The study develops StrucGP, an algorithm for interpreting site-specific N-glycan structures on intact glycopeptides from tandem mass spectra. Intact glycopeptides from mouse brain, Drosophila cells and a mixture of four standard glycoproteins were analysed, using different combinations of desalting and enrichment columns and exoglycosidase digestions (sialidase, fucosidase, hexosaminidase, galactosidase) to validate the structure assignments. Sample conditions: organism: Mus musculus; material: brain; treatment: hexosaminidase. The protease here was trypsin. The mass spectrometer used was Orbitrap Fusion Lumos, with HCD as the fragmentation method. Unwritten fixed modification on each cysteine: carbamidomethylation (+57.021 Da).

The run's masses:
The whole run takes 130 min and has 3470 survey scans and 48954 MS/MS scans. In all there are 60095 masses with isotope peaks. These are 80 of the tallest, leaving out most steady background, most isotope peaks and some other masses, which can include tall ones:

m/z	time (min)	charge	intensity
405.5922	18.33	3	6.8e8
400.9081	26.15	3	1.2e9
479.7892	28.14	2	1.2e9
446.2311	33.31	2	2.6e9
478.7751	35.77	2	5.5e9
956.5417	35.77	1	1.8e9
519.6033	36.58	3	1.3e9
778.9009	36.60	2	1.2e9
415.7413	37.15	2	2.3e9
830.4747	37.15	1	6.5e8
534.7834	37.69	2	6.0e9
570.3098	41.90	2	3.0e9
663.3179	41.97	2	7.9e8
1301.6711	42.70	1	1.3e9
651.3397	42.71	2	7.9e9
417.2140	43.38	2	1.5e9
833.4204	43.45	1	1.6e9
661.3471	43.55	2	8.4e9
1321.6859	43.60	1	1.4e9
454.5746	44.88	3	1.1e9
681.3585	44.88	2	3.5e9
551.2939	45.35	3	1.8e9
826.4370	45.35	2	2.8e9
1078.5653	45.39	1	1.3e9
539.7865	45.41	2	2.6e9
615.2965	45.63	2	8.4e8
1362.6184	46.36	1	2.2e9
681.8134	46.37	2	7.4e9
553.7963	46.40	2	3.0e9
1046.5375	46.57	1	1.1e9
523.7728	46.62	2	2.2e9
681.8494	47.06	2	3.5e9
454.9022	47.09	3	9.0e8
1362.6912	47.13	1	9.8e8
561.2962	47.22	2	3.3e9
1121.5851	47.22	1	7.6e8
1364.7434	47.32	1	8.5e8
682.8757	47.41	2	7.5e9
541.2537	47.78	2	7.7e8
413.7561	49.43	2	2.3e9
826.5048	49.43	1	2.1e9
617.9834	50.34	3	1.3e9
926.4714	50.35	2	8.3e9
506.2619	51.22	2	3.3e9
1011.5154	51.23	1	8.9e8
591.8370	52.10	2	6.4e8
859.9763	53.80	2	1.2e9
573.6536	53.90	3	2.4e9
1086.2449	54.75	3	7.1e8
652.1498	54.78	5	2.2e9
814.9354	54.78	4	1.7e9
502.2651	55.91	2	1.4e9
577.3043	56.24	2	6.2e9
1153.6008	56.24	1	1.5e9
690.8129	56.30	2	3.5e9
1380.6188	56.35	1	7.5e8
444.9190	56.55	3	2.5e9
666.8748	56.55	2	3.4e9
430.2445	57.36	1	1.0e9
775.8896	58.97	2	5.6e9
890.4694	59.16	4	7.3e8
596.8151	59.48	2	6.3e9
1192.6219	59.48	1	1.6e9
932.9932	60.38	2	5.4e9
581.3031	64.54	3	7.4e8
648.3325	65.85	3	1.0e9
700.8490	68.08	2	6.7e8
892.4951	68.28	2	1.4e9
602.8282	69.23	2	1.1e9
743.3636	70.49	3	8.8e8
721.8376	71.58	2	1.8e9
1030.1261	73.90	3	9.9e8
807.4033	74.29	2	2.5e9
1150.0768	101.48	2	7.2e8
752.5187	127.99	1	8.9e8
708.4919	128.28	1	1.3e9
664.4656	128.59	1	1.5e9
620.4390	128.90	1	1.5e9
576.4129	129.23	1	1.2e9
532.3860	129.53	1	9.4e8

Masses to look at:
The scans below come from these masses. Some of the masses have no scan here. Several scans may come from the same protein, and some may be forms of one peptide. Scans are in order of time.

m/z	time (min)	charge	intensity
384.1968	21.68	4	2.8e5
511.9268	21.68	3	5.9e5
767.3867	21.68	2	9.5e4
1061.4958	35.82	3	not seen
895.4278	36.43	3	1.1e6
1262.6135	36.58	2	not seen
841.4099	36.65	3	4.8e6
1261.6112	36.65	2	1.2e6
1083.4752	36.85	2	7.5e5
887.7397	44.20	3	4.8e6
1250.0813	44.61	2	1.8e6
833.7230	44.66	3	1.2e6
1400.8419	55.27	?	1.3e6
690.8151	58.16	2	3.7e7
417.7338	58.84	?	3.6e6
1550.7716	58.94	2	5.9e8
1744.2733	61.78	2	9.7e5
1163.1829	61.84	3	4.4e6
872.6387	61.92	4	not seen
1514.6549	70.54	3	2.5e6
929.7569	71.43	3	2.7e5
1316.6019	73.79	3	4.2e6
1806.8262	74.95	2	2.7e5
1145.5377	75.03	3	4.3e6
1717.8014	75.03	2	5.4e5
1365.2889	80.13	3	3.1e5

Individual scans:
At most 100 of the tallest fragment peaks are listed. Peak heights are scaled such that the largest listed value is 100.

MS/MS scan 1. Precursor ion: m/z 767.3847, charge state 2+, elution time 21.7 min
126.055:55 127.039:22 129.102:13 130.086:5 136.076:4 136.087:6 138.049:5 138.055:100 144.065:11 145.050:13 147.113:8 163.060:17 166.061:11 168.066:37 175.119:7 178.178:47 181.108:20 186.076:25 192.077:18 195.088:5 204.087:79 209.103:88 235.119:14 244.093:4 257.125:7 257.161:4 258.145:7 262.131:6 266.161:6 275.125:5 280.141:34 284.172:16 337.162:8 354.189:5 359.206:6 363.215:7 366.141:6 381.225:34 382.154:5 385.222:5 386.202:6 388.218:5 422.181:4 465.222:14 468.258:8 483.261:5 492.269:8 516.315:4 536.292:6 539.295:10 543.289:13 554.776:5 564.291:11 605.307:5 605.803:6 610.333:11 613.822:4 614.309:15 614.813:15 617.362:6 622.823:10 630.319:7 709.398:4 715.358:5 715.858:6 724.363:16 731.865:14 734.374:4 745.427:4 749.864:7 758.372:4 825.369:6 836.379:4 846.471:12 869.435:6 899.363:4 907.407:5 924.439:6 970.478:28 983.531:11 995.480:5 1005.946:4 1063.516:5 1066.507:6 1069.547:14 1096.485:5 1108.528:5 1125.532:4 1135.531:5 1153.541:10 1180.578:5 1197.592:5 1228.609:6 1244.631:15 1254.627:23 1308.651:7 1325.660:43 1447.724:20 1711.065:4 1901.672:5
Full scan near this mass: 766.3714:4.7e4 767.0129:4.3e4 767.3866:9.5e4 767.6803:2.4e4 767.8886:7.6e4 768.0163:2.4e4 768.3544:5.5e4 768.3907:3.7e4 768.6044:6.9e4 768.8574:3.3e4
Top hit: AHAGQVTCVAASPHK
How sure: 0.99
Protein: Methylosome protein WDR77 (Wdr77, Q99J09)
Peak identities: 209.103 -> b2, 1325.660 -> y13, 381.225 -> y3, 280.141 -> b3, 970.478 -> y9, 1254.627 -> y12, 181.108 -> a2, 284.172 -> y2, 465.222 -> b5, 731.865 -> y14 2+, 1069.547 -> y10, 129.102 -> y1-H2O, 610.333 -> y6, 564.291 -> b6, 1153.541 -> b12, 539.295 -> y5, 468.258 -> y4, 337.162 -> b4, 147.113 -> y1, 363.215 -> y3-H2O, 257.125 -> AGQ internal, 1308.651 -> y13-NH3, 825.369 -> b8, 386.202 -> GQVT internal, 536.292 -> a6, 262.131 -> b3-H2O, 1066.507 -> b11, 266.161 -> y2-H2O, 869.435 -> y8, 924.439 -> b9, 995.480 -> b10, 1180.578 -> y11-NH3, 130.086 -> y1-NH3, 907.407 -> b9-NH3, 1135.531 -> b12-H2O, 758.372 -> prec-H2O 2+, 709.398 -> y7

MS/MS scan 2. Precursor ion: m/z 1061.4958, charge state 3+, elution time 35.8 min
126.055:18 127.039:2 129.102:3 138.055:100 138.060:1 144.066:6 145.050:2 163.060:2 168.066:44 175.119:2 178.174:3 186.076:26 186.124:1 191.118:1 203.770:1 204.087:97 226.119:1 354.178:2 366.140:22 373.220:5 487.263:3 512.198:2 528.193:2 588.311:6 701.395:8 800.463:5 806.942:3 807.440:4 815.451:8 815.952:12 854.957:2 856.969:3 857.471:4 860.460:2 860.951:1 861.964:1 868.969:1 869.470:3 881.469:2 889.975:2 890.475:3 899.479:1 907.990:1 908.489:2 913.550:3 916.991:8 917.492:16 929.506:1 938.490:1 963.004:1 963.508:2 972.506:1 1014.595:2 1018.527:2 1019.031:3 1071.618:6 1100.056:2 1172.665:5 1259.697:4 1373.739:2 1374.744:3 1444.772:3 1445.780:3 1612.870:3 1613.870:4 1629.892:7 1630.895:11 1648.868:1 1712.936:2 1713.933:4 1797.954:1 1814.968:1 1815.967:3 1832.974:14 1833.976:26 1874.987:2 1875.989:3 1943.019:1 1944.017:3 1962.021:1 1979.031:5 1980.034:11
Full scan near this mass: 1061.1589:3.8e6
Top hit: none found

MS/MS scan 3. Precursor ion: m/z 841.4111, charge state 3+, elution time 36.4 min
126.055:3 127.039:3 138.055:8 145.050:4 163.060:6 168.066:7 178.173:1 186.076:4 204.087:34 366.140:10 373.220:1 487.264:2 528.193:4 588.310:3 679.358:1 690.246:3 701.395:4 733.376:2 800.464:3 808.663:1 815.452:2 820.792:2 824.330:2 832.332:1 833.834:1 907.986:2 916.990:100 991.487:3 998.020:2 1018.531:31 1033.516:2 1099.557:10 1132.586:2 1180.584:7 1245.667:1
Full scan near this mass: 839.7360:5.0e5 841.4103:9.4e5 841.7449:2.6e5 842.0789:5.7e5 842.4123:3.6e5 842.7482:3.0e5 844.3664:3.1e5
Top hit: GKAN[Glycan:HexNAc2Hex3]STGTLVITNPTR
How sure: 0.90
Protein: Contactin-1 (Cntn1, P12960)
Peak identities: 916.990 -> Y1 2+, 204.087 -> ox HexNAc, 1018.531 -> Y2 2+, 366.140 -> ox HexHexNAc, 1099.557 -> Y3 2+, 138.055 -> ox HexNAc fragment, 1180.584 -> Y4 2+, 168.066 -> ox HexNAc-2H2O, 186.076 -> ox HexNAc-H2O, 701.395 -> y6, 528.193 -> ox Hex2HexNAc, 588.310 -> y5, 800.464 -> y7, 815.452 -> Y0 2+, 733.376 -> Y3 3+, 487.264 -> y4, 679.358 -> Y2 3+, 373.220 -> y3

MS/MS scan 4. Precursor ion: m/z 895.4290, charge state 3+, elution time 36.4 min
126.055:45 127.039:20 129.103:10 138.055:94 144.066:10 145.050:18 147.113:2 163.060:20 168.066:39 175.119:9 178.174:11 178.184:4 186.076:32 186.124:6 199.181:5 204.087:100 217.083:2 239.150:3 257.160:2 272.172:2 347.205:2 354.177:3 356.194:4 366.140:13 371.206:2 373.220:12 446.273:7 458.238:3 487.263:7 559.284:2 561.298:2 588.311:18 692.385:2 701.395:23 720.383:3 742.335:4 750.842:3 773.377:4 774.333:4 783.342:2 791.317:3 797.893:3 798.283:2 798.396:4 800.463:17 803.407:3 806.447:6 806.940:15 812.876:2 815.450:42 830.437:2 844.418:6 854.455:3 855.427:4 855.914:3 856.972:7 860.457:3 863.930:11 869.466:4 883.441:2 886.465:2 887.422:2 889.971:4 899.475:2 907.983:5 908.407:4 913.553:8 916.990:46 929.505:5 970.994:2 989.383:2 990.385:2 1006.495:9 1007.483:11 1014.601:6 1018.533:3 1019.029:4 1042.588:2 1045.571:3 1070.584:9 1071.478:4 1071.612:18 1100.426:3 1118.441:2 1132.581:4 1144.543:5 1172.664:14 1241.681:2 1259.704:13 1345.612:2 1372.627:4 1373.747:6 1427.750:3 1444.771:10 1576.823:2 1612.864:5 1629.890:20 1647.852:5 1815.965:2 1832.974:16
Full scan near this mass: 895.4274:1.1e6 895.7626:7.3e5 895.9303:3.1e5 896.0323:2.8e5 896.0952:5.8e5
Top hit: GKAN[Glycan:HexNAc2Hex4]STGTLVITNPTR
How sure: 0.90
Protein: Contactin-1 (Cntn1, P12960)
Peak identities: 204.087 -> ox HexNAc, 138.055 -> ox HexNAc fragment, 916.990 -> Y1 2+, 815.450 -> Y0 2+, 168.066 -> ox HexNAc-2H2O, 186.076 -> ox HexNAc-H2O, 701.395 -> y6, 1629.890 -> Y0, 588.311 -> y5, 1071.612 -> y10, 800.463 -> y7, 1832.974 -> Y1, 1172.664 -> y11, 366.140 -> ox HexHexNAc, 1259.704 -> y12, 373.220 -> y3, 144.066 -> ox HexNAc fragment, 1444.771 -> y14, 175.119 -> y1, 913.553 -> y8, 487.263 -> y4, 1014.601 -> y9, 1373.747 -> y13, 186.124 -> b2, 929.505 -> b10, 1019.029 -> Y2 2+ 13C, 356.194 -> y3-NH3, 1427.750 -> y14-NH3, 354.177 -> b4-NH3, 1018.533 -> Y2 2+, 239.150 -> b3-H2O, 458.238 -> b5, 559.284 -> b6, 257.160 -> b3, 830.437 -> b9, 1042.588 -> b11, 371.206 -> b4, 1241.681 -> y12-H2O

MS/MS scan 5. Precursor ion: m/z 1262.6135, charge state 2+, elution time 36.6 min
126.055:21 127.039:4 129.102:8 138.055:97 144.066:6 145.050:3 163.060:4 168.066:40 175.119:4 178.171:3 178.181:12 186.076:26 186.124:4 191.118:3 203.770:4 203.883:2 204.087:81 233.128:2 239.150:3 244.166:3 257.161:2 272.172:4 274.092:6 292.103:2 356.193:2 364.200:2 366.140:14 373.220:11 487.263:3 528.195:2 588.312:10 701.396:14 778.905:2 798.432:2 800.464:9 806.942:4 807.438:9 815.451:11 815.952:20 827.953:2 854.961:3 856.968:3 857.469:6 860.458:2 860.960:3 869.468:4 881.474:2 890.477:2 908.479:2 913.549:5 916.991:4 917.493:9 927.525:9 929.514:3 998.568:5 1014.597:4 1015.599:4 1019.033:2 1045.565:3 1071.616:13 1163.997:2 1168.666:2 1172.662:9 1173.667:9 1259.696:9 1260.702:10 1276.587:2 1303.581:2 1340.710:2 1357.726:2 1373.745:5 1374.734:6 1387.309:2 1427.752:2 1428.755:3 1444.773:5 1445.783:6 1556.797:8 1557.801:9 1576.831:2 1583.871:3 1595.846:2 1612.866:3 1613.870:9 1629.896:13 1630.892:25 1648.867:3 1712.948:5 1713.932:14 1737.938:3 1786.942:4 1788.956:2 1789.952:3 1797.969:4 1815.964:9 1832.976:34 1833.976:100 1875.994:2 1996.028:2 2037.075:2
Top hit: GKANSTGTLVITNPTR plus an N-glycan near 892 Da; its composition is open, taking the precursor as the M+2 isotope peak
How sure: 0.90
Protein: Contactin-1 (Cntn1, P12960)
Peak identities: 138.055 -> ox HexNAc fragment, 204.087 -> ox HexNAc, 168.066 -> ox HexNAc-2H2O, 1832.976 -> Y1, 186.076 -> ox HexNAc-H2O, 815.952 -> Y0 2+ 13C, 701.396 -> y6, 366.140 -> ox HexHexNAc, 1071.616 -> y10, 1629.896 -> Y0, 815.451 -> Y0 2+, 373.220 -> y3, 1260.702 -> y12 13C, 588.312 -> y5, 1173.667 -> y11 13C, 800.464 -> y7, 1259.696 -> y12, 1172.662 -> y11, 1445.783 -> y14 13C, 144.066 -> ox HexNAc fragment, 1373.745 -> y13, 913.549 -> y8, 1444.773 -> y14, 1015.599 -> y9 13C, 1014.597 -> y9, 186.124 -> b2, 916.991 -> Y1 2+, 175.119 -> y1, 929.514 -> b10, 487.263 -> y4, 239.150 -> b3-H2O, 1428.755 -> y14-NH3 13C, 257.161 -> b3, 528.195 -> ox Hex2HexNAc, 1427.752 -> y14-NH3, 356.193 -> y3-NH3

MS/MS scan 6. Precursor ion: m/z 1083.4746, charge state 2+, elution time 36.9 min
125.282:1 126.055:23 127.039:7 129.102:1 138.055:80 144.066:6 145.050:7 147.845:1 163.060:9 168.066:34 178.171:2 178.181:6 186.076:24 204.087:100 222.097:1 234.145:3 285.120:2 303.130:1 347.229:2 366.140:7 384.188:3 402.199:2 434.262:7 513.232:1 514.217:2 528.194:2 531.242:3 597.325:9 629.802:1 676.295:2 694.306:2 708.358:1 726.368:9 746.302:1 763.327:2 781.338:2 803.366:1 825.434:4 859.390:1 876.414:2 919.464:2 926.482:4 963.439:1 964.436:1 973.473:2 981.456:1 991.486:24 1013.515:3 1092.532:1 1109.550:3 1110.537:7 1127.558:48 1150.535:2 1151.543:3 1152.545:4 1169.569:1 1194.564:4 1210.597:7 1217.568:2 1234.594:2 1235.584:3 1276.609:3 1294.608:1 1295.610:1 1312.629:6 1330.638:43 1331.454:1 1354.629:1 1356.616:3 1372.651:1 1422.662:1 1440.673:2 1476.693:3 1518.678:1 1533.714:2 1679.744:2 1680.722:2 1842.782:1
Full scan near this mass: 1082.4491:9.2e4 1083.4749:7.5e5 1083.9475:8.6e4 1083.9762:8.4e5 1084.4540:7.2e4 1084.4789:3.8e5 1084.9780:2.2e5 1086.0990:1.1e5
Top hit: N[Glycan:HexNAc2Hex3Fuc1]STVEYSLSK
How sure: 0.90
Protein: Sortilin-related receptor (Sorl1, O88307)
Peak identities: 204.087 -> ox HexNAc, 138.055 -> ox HexNAc fragment, 1127.558 -> Y0, 1330.638 -> Y1, 168.066 -> ox HexNAc-2H2O, 186.076 -> ox HexNAc-H2O, 597.325 -> y5, 726.368 -> y6, 434.262 -> y4, 366.140 -> ox HexHexNAc, 144.066 -> ox HexNAc fragment, 926.482 -> y8, 825.434 -> y7, 1476.693 -> Y1+Fuc, 531.242 -> b5, 1013.515 -> y9, 384.188 -> b4-H2O, 234.145 -> y2, 694.306 -> b6, 781.338 -> b7, 876.414 -> b8-H2O, 676.295 -> b6-H2O, 514.217 -> b5-NH3, 285.120 -> b3-H2O, 763.327 -> b7-H2O, 402.199 -> b4, 528.194 -> ox Hex2HexNAc, 1533.714 -> Y2, 347.229 -> y3, 129.102 -> y1-H2O, 964.436 -> b9-NH3, 981.456 -> b9, 513.232 -> b5-H2O, 708.358 -> y6-H2O, 963.439 -> b9-H2O, 303.130 -> b3

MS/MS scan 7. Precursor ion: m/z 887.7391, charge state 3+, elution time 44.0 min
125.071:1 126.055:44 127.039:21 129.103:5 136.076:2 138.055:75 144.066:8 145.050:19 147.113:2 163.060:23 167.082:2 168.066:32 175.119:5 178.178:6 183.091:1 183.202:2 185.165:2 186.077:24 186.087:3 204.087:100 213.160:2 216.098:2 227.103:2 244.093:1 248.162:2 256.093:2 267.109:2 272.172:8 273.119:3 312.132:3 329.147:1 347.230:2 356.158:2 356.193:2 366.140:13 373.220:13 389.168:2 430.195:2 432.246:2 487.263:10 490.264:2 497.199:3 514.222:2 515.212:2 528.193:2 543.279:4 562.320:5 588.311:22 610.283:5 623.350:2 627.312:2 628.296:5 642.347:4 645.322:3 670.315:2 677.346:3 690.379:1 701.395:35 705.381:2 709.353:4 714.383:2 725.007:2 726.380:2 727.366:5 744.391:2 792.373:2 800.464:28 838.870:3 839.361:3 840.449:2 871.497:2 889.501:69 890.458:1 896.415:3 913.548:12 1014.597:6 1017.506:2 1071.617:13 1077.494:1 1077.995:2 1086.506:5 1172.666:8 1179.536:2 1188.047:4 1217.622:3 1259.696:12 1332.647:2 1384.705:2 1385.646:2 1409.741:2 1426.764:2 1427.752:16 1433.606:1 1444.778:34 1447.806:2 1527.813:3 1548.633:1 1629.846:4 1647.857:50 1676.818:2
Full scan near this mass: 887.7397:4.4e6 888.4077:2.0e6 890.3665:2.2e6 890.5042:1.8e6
Top hit: AN[Glycan:HexNAc2Hex5]STGTLVITNPTR
How sure: 0.90
Protein: Contactin-1 (Cntn1, P12960)
Peak identities: 204.087 -> ox HexNAc, 138.055 -> ox HexNAc fragment, 1647.857 -> Y1, 701.395 -> y6, 1444.778 -> Y0, 168.066 -> ox HexNAc-2H2O, 800.464 -> y7, 186.077 -> ox HexNAc-H2O, 588.311 -> y5, 1071.617 -> y10, 373.220 -> y3, 366.140 -> ox HexHexNAc, 913.548 -> y8, 1259.696 -> y12, 487.263 -> y4, 1172.666 -> y11, 144.066 -> ox HexNAc fragment, 1014.597 -> y9, 175.119 -> y1, 727.366 -> b8-NH3, 628.296 -> b7-NH3, 186.087 -> b2, 273.119 -> b3, 645.322 -> b7, 627.312 -> b7-H2O, 356.193 -> y3-NH3, 185.165 -> LV-CO internal, 744.391 -> b8, 726.380 -> b8-H2O, 528.193 -> ox Hex2HexNAc, 514.222 -> b6-H2O, 256.093 -> b3-NH3, 216.098 -> TN internal, 515.212 -> b6-NH3, 356.158 -> b4-H2O, 213.160 -> LV internal, 840.449 -> b9-NH3

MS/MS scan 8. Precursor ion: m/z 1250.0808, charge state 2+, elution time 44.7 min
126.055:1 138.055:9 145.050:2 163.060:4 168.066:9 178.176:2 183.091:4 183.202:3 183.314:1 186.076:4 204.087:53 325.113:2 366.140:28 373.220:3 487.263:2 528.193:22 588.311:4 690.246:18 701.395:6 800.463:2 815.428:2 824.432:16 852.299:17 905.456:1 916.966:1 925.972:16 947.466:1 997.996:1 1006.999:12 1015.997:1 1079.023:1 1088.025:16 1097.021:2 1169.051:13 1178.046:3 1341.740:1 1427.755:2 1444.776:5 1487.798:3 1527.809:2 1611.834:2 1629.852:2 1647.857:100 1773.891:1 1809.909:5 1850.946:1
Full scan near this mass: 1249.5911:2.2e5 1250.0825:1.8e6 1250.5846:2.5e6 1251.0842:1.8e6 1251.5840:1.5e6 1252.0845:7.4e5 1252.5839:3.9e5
Top hit: AN[Glycan:HexNAc2Hex4]STGTLVITNPTR
How sure: 0.90
Protein: Contactin-1 (Cntn1, P12960)
Peak identities: 1647.857 -> Y1, 204.087 -> ox HexNAc, 366.140 -> ox HexHexNAc, 528.193 -> ox Hex2HexNAc, 824.432 -> Y1 2+, 1088.025 -> Y4 2+, 925.972 -> Y2 2+, 1169.051 -> Y5 2+, 1006.999 -> Y3 2+, 138.055 -> ox HexNAc fragment, 168.066 -> ox HexNAc-2H2O, 701.395 -> y6, 1444.776 -> Y0, 186.076 -> ox HexNAc-H2O, 588.311 -> y5, 373.220 -> y3, 800.463 -> y7, 487.263 -> y4, 1850.946 -> Y2

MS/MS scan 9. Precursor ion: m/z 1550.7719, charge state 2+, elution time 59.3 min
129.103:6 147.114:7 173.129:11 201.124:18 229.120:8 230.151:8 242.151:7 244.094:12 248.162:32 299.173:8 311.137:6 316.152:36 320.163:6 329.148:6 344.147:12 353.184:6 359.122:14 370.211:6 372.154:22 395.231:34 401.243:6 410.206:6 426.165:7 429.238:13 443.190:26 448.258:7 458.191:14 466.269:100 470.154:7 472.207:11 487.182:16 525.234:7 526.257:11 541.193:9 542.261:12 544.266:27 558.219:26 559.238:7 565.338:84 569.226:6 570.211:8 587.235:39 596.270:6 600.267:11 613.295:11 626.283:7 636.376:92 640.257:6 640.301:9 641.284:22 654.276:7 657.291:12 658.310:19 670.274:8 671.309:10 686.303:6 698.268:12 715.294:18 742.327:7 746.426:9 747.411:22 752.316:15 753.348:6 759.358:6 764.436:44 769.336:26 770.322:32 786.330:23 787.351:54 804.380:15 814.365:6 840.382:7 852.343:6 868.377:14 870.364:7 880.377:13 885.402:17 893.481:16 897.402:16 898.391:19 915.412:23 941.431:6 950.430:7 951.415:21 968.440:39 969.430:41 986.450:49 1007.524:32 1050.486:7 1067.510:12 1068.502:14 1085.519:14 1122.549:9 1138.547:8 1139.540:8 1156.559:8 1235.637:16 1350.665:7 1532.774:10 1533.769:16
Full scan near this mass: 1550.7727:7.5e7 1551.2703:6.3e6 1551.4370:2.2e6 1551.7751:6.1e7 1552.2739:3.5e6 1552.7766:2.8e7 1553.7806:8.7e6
Top hit: no peptide assigned

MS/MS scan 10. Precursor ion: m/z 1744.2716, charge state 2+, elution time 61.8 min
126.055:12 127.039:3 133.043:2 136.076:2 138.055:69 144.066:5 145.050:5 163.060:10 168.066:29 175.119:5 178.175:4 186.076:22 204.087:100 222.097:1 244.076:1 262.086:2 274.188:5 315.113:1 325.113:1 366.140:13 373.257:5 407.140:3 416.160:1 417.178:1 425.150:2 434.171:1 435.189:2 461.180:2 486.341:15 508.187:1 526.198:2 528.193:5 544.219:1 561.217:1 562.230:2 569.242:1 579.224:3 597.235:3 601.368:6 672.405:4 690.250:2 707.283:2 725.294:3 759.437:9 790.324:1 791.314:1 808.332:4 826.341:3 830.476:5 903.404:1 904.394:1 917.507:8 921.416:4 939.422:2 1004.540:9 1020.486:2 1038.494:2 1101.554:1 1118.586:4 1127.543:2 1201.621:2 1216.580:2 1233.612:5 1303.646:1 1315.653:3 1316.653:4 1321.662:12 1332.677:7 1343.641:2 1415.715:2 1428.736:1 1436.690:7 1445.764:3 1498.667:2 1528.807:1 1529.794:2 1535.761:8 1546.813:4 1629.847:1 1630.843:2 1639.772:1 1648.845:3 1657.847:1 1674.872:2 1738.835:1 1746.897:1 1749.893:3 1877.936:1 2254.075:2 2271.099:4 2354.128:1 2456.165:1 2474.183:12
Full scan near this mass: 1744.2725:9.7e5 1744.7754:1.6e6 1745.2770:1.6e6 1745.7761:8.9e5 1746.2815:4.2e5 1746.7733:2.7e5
Top hit: YTCTAQTIVDN[Glycan:HexNAc2Hex5]SSASADLVVR
How sure: 0.90
Protein: Contactin-1 (Cntn1, P12960)
Peak identities: 204.087 -> ox HexNAc, 138.055 -> ox HexNAc fragment, 168.066 -> ox HexNAc-2H2O, 186.076 -> ox HexNAc-H2O, 486.341 -> y4, 366.140 -> ox HexHexNAc, 2474.183 -> Y1, 1004.540 -> y10, 759.437 -> y7, 917.507 -> y9, 1332.677 -> y13, 601.368 -> y5, 144.066 -> ox HexNAc fragment, 830.476 -> y8, 1233.612 -> y12, 528.193 -> ox Hex2HexNAc, 175.119 -> y1, 274.188 -> y2, 373.257 -> y3, 1316.653 -> y13-NH3 13C, 808.332 -> b7-H2O, 2271.099 -> Y0, 672.405 -> y6, 921.416 -> b8-H2O, 1118.586 -> y11, 1546.813 -> y15, 725.294 -> b6, 826.341 -> b7, 1315.653 -> y13-NH3, 407.140 -> b3-H2O, 579.224 -> b5-H2O, 1445.764 -> y14, 597.235 -> b5, 1020.486 -> b9-H2O, 1529.794 -> y15-NH3, 262.086 -> TC internal, 526.198 -> b4, 939.422 -> b8, 1216.580 -> y12-NH3, 425.150 -> b3, 461.180 -> CTAQ internal, 707.283 -> b6-H2O, 1038.494 -> b9, 136.076 -> Imm-Y, 133.043 -> Imm-C(cam), 1674.872 -> y16, 1528.807 -> y15-H2O, 569.242 -> a5, 1657.847 -> y16-NH3, 1428.736 -> y14-NH3, 1101.554 -> y11-NH3, 434.171 -> TCTA internal, 508.187 -> b4-H2O, 244.076 -> TC-H2O internal

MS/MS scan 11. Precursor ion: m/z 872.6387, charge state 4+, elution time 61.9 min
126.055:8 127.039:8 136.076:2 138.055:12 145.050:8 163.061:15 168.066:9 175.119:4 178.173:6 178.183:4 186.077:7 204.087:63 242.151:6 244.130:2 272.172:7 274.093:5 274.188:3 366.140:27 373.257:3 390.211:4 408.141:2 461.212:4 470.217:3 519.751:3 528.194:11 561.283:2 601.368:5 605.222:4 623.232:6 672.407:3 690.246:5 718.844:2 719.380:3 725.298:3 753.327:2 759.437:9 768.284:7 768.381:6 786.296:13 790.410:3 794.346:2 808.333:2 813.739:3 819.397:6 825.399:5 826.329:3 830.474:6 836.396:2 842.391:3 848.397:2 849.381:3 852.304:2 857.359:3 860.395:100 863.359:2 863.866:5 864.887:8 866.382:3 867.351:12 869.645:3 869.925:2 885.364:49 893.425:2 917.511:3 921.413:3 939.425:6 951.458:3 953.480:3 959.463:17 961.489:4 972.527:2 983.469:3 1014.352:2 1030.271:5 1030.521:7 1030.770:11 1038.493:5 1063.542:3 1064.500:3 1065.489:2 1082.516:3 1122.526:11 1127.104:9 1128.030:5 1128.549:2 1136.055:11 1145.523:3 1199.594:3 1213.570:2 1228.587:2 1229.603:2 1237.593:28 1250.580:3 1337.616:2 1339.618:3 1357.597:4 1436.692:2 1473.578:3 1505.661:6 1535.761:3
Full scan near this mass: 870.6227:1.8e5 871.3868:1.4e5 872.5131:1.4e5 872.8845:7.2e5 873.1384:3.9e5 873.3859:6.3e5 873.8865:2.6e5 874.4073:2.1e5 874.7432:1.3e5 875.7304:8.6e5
Top hit: YTCTAQTIVDNSSASADLVVR carrying about 1216 Da of N-glycan of unsettled composition
How sure: 0.90
Protein: Contactin-1 (Cntn1, P12960)
Peak identities: 204.087 -> ox HexNAc, 1237.593 -> Y1 2+, 366.140 -> ox HexHexNAc, 138.055 -> ox HexNAc fragment, 1136.055 -> Y0 2+, 528.194 -> ox Hex2HexNAc, 759.437 -> y7, 168.066 -> ox HexNAc-2H2O, 186.077 -> ox HexNAc-H2O, 830.474 -> y8, 939.425 -> b8, 1038.493 -> b9, 601.368 -> y5, 825.399 -> Y1 3+, 175.119 -> y1, 672.407 -> y6, 917.511 -> y9, 274.188 -> y2, 725.298 -> b6, 921.413 -> b8-H2O, 373.257 -> y3, 136.076 -> Imm-Y, 808.333 -> b7-H2O

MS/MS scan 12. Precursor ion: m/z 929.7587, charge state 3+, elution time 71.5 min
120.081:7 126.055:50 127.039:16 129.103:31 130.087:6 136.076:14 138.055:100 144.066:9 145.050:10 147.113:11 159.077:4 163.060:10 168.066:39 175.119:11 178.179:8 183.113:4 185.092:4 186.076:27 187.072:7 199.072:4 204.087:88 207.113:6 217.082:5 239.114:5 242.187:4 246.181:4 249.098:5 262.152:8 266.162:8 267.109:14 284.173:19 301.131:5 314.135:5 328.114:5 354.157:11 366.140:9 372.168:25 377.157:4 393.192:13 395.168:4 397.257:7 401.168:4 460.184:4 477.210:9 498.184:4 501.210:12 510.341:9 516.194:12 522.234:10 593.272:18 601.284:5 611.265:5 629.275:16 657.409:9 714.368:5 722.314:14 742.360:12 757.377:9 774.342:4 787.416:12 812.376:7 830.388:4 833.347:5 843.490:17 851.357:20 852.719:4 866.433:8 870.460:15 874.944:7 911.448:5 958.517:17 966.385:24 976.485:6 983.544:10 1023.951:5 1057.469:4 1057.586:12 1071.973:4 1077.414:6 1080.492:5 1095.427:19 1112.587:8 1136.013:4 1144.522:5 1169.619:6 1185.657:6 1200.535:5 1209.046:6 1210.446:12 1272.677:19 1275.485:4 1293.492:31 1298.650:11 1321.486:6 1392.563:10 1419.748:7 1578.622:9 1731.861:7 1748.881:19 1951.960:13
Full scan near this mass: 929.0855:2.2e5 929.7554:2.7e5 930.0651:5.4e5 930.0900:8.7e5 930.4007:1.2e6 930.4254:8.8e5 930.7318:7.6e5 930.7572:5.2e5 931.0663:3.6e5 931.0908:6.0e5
Top hit: ASGNFSQVDWFLIHK plus an N-glycan near 1038 Da; its composition is open
How sure: 0.90
Protein: Cell surface glycoprotein MUC18 (Mcam, Q8R2Y2)
Peak identities: 138.055 -> ox HexNAc fragment, 204.087 -> ox HexNAc, 168.066 -> ox HexNAc-2H2O, 129.103 -> y1-H2O, 186.076 -> ox HexNAc-H2O, 284.173 -> y2, 1748.881 -> Y0, 1272.677 -> y10, 843.490 -> y6, 958.517 -> y7, 1951.960 -> Y1, 1057.586 -> y8, 147.113 -> y1, 657.409 -> y5, 510.341 -> y4, 366.140 -> ox HexHexNAc, 144.066 -> ox HexNAc fragment, 477.210 -> b5, 266.162 -> y2-H2O, 397.257 -> y3, 874.944 -> Y0 2+, 120.081 -> Imm-F, 1419.748 -> y11, 130.087 -> y1-NH3, 976.485 -> Y1 2+, 159.077 -> b2, 774.342 -> b8-NH3, 460.184 -> b5-NH3

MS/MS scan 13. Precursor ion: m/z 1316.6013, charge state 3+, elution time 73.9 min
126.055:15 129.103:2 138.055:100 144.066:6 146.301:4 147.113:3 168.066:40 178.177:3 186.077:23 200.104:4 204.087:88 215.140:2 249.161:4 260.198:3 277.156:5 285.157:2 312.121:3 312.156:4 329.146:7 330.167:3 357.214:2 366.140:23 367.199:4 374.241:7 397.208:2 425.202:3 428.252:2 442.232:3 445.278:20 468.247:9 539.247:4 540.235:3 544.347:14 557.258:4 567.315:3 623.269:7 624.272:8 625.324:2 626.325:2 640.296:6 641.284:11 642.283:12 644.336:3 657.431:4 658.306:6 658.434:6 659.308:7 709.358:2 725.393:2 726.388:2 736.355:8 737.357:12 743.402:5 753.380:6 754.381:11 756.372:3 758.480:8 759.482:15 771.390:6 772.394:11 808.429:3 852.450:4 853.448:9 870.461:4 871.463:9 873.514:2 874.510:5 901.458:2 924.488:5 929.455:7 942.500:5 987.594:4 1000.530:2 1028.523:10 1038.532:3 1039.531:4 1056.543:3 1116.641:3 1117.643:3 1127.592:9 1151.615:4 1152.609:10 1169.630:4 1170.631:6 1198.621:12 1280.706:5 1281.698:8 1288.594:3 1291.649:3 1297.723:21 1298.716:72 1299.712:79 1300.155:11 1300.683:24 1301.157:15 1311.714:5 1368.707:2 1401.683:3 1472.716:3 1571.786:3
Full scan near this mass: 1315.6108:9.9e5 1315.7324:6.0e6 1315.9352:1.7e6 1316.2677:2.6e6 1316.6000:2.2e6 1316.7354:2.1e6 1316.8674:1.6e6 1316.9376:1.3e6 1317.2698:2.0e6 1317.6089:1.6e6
Top hit: YIITWDHVVALSNESTVTGYK, glycosylated (about 1550 Da of glycan, composition uncertain), taking the precursor as the M+2 isotope peak
How sure: 0.90
Protein: Contactin-1 (Cntn1, P12960)
Peak identities: 138.055 -> ox HexNAc fragment, 204.087 -> ox HexNAc, 168.066 -> ox HexNAc-2H2O, 186.077 -> ox HexNAc-H2O, 366.140 -> ox HexHexNAc, 1198.621 -> b10, 1300.155 -> Y1 2+, 1028.523 -> b8, 468.247 -> y4, 1127.592 -> b9, 929.455 -> b7, 1170.631 -> a10, 144.066 -> ox HexNAc fragment, 277.156 -> b2, 1311.714 -> b11, 367.199 -> y3, 249.161 -> a2, 147.113 -> y1, 1401.683 -> Y2 2+, 567.315 -> y5, 901.458 -> a7, 1368.707 -> y13, 1000.530 -> a8, 129.103 -> y1-H2O

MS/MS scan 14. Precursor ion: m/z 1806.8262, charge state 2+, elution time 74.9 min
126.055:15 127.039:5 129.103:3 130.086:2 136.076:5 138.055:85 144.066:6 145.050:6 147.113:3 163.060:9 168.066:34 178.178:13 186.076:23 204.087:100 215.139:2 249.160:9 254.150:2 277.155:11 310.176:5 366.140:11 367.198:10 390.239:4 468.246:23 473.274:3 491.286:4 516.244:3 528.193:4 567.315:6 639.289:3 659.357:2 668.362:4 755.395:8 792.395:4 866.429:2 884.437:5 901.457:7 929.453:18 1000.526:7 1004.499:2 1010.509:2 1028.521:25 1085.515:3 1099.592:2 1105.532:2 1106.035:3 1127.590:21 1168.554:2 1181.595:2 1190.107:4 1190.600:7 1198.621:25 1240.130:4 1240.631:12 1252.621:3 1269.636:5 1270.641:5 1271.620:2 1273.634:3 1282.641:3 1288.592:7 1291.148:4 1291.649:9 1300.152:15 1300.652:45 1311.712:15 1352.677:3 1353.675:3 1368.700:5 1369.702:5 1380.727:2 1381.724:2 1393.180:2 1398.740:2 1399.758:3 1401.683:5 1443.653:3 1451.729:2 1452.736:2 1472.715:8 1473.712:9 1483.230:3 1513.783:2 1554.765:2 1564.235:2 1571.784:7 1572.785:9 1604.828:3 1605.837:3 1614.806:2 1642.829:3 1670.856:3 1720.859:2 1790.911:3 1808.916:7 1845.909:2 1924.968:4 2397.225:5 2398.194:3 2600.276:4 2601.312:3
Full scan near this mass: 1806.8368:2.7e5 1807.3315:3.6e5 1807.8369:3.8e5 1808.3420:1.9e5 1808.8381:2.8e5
Top hit: YIITWDHVVALSN[Glycan:HexNAc2Hex5]ESTVTGYK
How sure: 0.90
Protein: Contactin-1 (Cntn1, P12960)
Peak identities: 204.087 -> ox HexNAc, 138.055 -> ox HexNAc fragment, 168.066 -> ox HexNAc-2H2O, 1198.621 -> b10, 1028.521 -> b8, 186.076 -> ox HexNAc-H2O, 468.246 -> y4, 1127.590 -> b9, 929.453 -> b7, 1300.152 -> Y1 2+, 1311.712 -> b11, 366.140 -> ox HexHexNAc, 277.155 -> b2, 367.198 -> y3, 249.160 -> a2, 755.395 -> y7, 901.457 -> a7, 1000.526 -> a8, 567.315 -> y5, 144.066 -> ox HexNAc fragment, 136.076 -> Imm-Y, 1401.683 -> Y2 2+, 1369.702 -> y13 13C, 884.437 -> y8, 310.176 -> y2, 1270.641 -> y12 13C, 1368.700 -> y13, 1269.636 -> y12, 792.395 -> b6, 491.286 -> b4, 390.239 -> b3, 528.193 -> ox Hex2HexNAc, 668.362 -> y6, 129.103 -> y1-H2O, 516.244 -> ITWD internal, 1085.515 -> y10, 147.113 -> y1, 1605.837 -> y15 13C, 473.274 -> b4-H2O, 1604.828 -> y15, 215.139 -> IT internal, 1381.724 -> b12-H2O 13C, 1380.727 -> b12-H2O, 866.429 -> y8-H2O, 659.357 -> b5-H2O, 1010.509 -> b8-H2O, 1398.740 -> b12, 1099.592 -> a9, 130.086 -> y1-NH3

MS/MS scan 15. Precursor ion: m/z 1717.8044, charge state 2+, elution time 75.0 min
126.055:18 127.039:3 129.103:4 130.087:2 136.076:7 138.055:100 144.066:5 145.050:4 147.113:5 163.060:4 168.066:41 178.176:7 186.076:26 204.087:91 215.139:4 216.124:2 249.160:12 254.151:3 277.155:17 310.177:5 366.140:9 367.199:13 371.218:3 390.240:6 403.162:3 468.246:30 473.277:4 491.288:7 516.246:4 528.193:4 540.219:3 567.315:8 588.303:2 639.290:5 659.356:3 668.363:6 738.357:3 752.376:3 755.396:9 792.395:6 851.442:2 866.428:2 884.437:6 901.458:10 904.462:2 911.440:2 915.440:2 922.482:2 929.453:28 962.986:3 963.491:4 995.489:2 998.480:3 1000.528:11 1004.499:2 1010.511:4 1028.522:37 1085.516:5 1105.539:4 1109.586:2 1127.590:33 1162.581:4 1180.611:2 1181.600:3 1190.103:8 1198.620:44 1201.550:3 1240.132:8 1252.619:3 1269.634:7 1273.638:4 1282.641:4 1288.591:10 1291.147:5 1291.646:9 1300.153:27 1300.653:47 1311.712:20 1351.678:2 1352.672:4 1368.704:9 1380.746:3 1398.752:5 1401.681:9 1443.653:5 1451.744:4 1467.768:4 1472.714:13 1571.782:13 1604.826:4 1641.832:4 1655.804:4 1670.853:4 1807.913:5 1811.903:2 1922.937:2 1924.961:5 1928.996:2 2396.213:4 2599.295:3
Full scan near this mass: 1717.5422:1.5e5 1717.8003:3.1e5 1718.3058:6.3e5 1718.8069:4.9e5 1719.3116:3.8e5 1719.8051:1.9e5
Top hit: YIITWDHVVALSNESTVTGYK, glycosylated (about 1038 Da of glycan, composition uncertain)
How sure: 0.90
Protein: Contactin-1 (Cntn1, P12960)
Peak identities: 138.055 -> ox HexNAc fragment, 204.087 -> ox HexNAc, 1300.653 -> Y1 2+ 13C, 1198.620 -> b10, 168.066 -> ox HexNAc-2H2O, 1028.522 -> b8, 1127.590 -> b9, 468.246 -> y4, 929.453 -> b7, 1300.153 -> Y1 2+, 186.076 -> ox HexNAc-H2O, 1311.712 -> b11, 277.155 -> b2, 367.199 -> y3, 249.160 -> a2, 1000.528 -> a8, 901.458 -> a7, 755.396 -> y7, 366.140 -> ox HexHexNAc, 1368.704 -> y13, 1401.681 -> Y2 2+, 567.315 -> y5, 1269.634 -> y12, 491.288 -> b4, 136.076 -> Imm-Y, 884.437 -> y8, 792.395 -> b6, 390.240 -> b3, 668.363 -> y6, 144.066 -> ox HexNAc fragment, 310.177 -> y2, 147.113 -> y1, 1085.516 -> y10, 1398.752 -> b12, 1604.826 -> y15, 528.193 -> ox Hex2HexNAc, 1641.832 -> b14, 1467.768 -> y14, 2396.213 -> Y0, 473.277 -> b4-H2O, 129.103 -> y1-H2O, 1010.511 -> b8-H2O, 516.246 -> ITWD internal, 215.139 -> IT internal, 2599.295 -> Y1, 403.162 -> TWD internal, 1252.619 -> y12-NH3, 659.356 -> b5-H2O, 998.480 -> y9, 540.219 -> TWDH internal, 130.087 -> y1-NH3, 1109.586 -> b9-H2O, 1180.611 -> b10-H2O, 866.428 -> y8-H2O, 995.489 -> y18-NH3 2+, 1811.903 -> b16-H2O, 1351.678 -> y13-NH3, 911.440 -> b7-H2O

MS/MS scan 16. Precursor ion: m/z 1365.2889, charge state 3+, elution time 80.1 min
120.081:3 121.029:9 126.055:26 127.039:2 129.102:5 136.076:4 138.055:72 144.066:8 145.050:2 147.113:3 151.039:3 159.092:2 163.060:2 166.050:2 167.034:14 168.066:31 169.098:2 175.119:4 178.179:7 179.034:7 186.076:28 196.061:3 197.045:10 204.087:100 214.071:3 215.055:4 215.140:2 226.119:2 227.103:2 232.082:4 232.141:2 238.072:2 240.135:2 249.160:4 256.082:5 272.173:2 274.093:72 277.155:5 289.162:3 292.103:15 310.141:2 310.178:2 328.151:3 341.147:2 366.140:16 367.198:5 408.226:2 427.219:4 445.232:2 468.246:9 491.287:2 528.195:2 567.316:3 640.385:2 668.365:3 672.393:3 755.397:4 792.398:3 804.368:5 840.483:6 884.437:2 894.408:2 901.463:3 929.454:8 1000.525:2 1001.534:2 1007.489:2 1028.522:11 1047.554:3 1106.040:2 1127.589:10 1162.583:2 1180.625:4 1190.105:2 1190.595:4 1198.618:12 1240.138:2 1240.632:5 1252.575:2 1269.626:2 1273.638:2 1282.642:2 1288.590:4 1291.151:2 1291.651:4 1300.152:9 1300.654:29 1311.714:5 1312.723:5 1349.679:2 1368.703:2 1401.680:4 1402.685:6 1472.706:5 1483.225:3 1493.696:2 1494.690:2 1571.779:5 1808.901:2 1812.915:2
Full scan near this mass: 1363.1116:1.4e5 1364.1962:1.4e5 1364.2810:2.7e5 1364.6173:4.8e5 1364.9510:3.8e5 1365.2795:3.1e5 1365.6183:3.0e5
Top hit: YIITWDHVVALSNESTVTGYK plus an N-glycan near 1696 Da; its composition is open, taking the precursor as the M+2 isotope peak
How sure: 0.90
Protein: Contactin-1 (Cntn1, P12960)
Peak identities: 204.087 -> ox HexNAc, 138.055 -> ox HexNAc fragment, 168.066 -> ox HexNAc-2H2O, 186.076 -> ox HexNAc-H2O, 366.140 -> ox HexHexNAc, 1198.618 -> b10, 1028.522 -> b8, 1127.589 -> b9, 1300.152 -> Y1 2+, 468.246 -> y4, 144.066 -> ox HexNAc fragment, 929.454 -> b7, 277.155 -> b2, 1312.723 -> b11 13C, 1311.714 -> b11, 367.198 -> y3, 129.102 -> y1-H2O, 136.076 -> Imm-Y, 249.160 -> a2, 1401.680 -> Y2 2+, 1180.625 -> b10-H2O, 755.397 -> y7, 147.113 -> y1, 792.398 -> b6, 668.365 -> y6, 901.463 -> a7, 567.316 -> y5, 1001.534 -> a8 13C, 528.195 -> ox Hex2HexNAc, 1000.525 -> a8, 884.437 -> y8, 1269.626 -> y12, 491.287 -> b4, 1368.703 -> y13, 310.178 -> y2, 215.140 -> IT internal, 159.092 -> Imm-W

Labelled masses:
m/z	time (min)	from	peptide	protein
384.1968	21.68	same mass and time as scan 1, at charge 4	AHAGQVTCVAASPHK	Wdr77
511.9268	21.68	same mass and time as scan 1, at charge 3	AHAGQVTCVAASPHK	Wdr77
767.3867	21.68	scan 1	AHAGQVTCVAASPHK	Wdr77
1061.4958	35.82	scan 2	unknown	-
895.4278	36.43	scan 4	GKAN[Glycan:HexNAc2Hex4]STGTLVITNPTR	Cntn1
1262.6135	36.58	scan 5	GKANSTGTLVITNPTR with an N-glycan of about 892 Da, composition not settled, taking the precursor as the M+2 isotope peak	Cntn1
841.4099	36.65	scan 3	GKAN[Glycan:HexNAc2Hex3]STGTLVITNPTR	Cntn1
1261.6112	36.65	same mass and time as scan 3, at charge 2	GKAN[Glycan:HexNAc2Hex3]STGTLVITNPTR	Cntn1
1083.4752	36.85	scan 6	N[Glycan:HexNAc2Hex3Fuc1]STVEYSLSK	Sorl1
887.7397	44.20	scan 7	AN[Glycan:HexNAc2Hex5]STGTLVITNPTR	Cntn1
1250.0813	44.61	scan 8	AN[Glycan:HexNAc2Hex4]STGTLVITNPTR	Cntn1
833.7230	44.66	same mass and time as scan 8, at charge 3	AN[Glycan:HexNAc2Hex4]STGTLVITNPTR	Cntn1
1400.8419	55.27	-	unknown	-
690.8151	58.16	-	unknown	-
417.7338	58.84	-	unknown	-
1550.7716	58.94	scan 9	unknown	-
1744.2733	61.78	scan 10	YTCTAQTIVDN[Glycan:HexNAc2Hex5]SSASADLVVR	Cntn1
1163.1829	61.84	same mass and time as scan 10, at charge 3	YTCTAQTIVDN[Glycan:HexNAc2Hex5]SSASADLVVR	Cntn1
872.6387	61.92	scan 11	YTCTAQTIVDNSSASADLVVR, glycosylated (about 1216 Da of glycan, composition uncertain)	Cntn1
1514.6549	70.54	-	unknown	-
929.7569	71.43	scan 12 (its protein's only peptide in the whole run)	ASGNFSQVDWFLIHK carrying about 1038 Da of N-glycan of unsettled composition	Mcam (rests on one peptide)
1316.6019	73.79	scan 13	YIITWDHVVALSNESTVTGYK plus an N-glycan near 1550 Da; its composition is open, taking the precursor as the M+2 isotope peak	Cntn1
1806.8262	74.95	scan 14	YIITWDHVVALSN[Glycan:HexNAc2Hex5]ESTVTGYK	Cntn1
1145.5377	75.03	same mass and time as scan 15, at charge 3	YIITWDHVVALSNESTVTGYK plus an N-glycan near 1038 Da; its composition is open	Cntn1
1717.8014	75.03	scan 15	YIITWDHVVALSNESTVTGYK with an N-glycan of about 1038 Da, composition not settled	Cntn1
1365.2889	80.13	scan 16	YIITWDHVVALSNESTVTGYK with an N-glycan of about 1696 Da, composition not settled, taking the precursor as the M+2 isotope peak	Cntn1

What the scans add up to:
- Scans 3, 4, 5, 7, 8, 10, 11, 13, 14, 15 and 16: 4 peptides of Contactin-1 (Cntn1, P12960). These scans cover residues 491-506, 583-603 and 923-943 of its 1020 residues.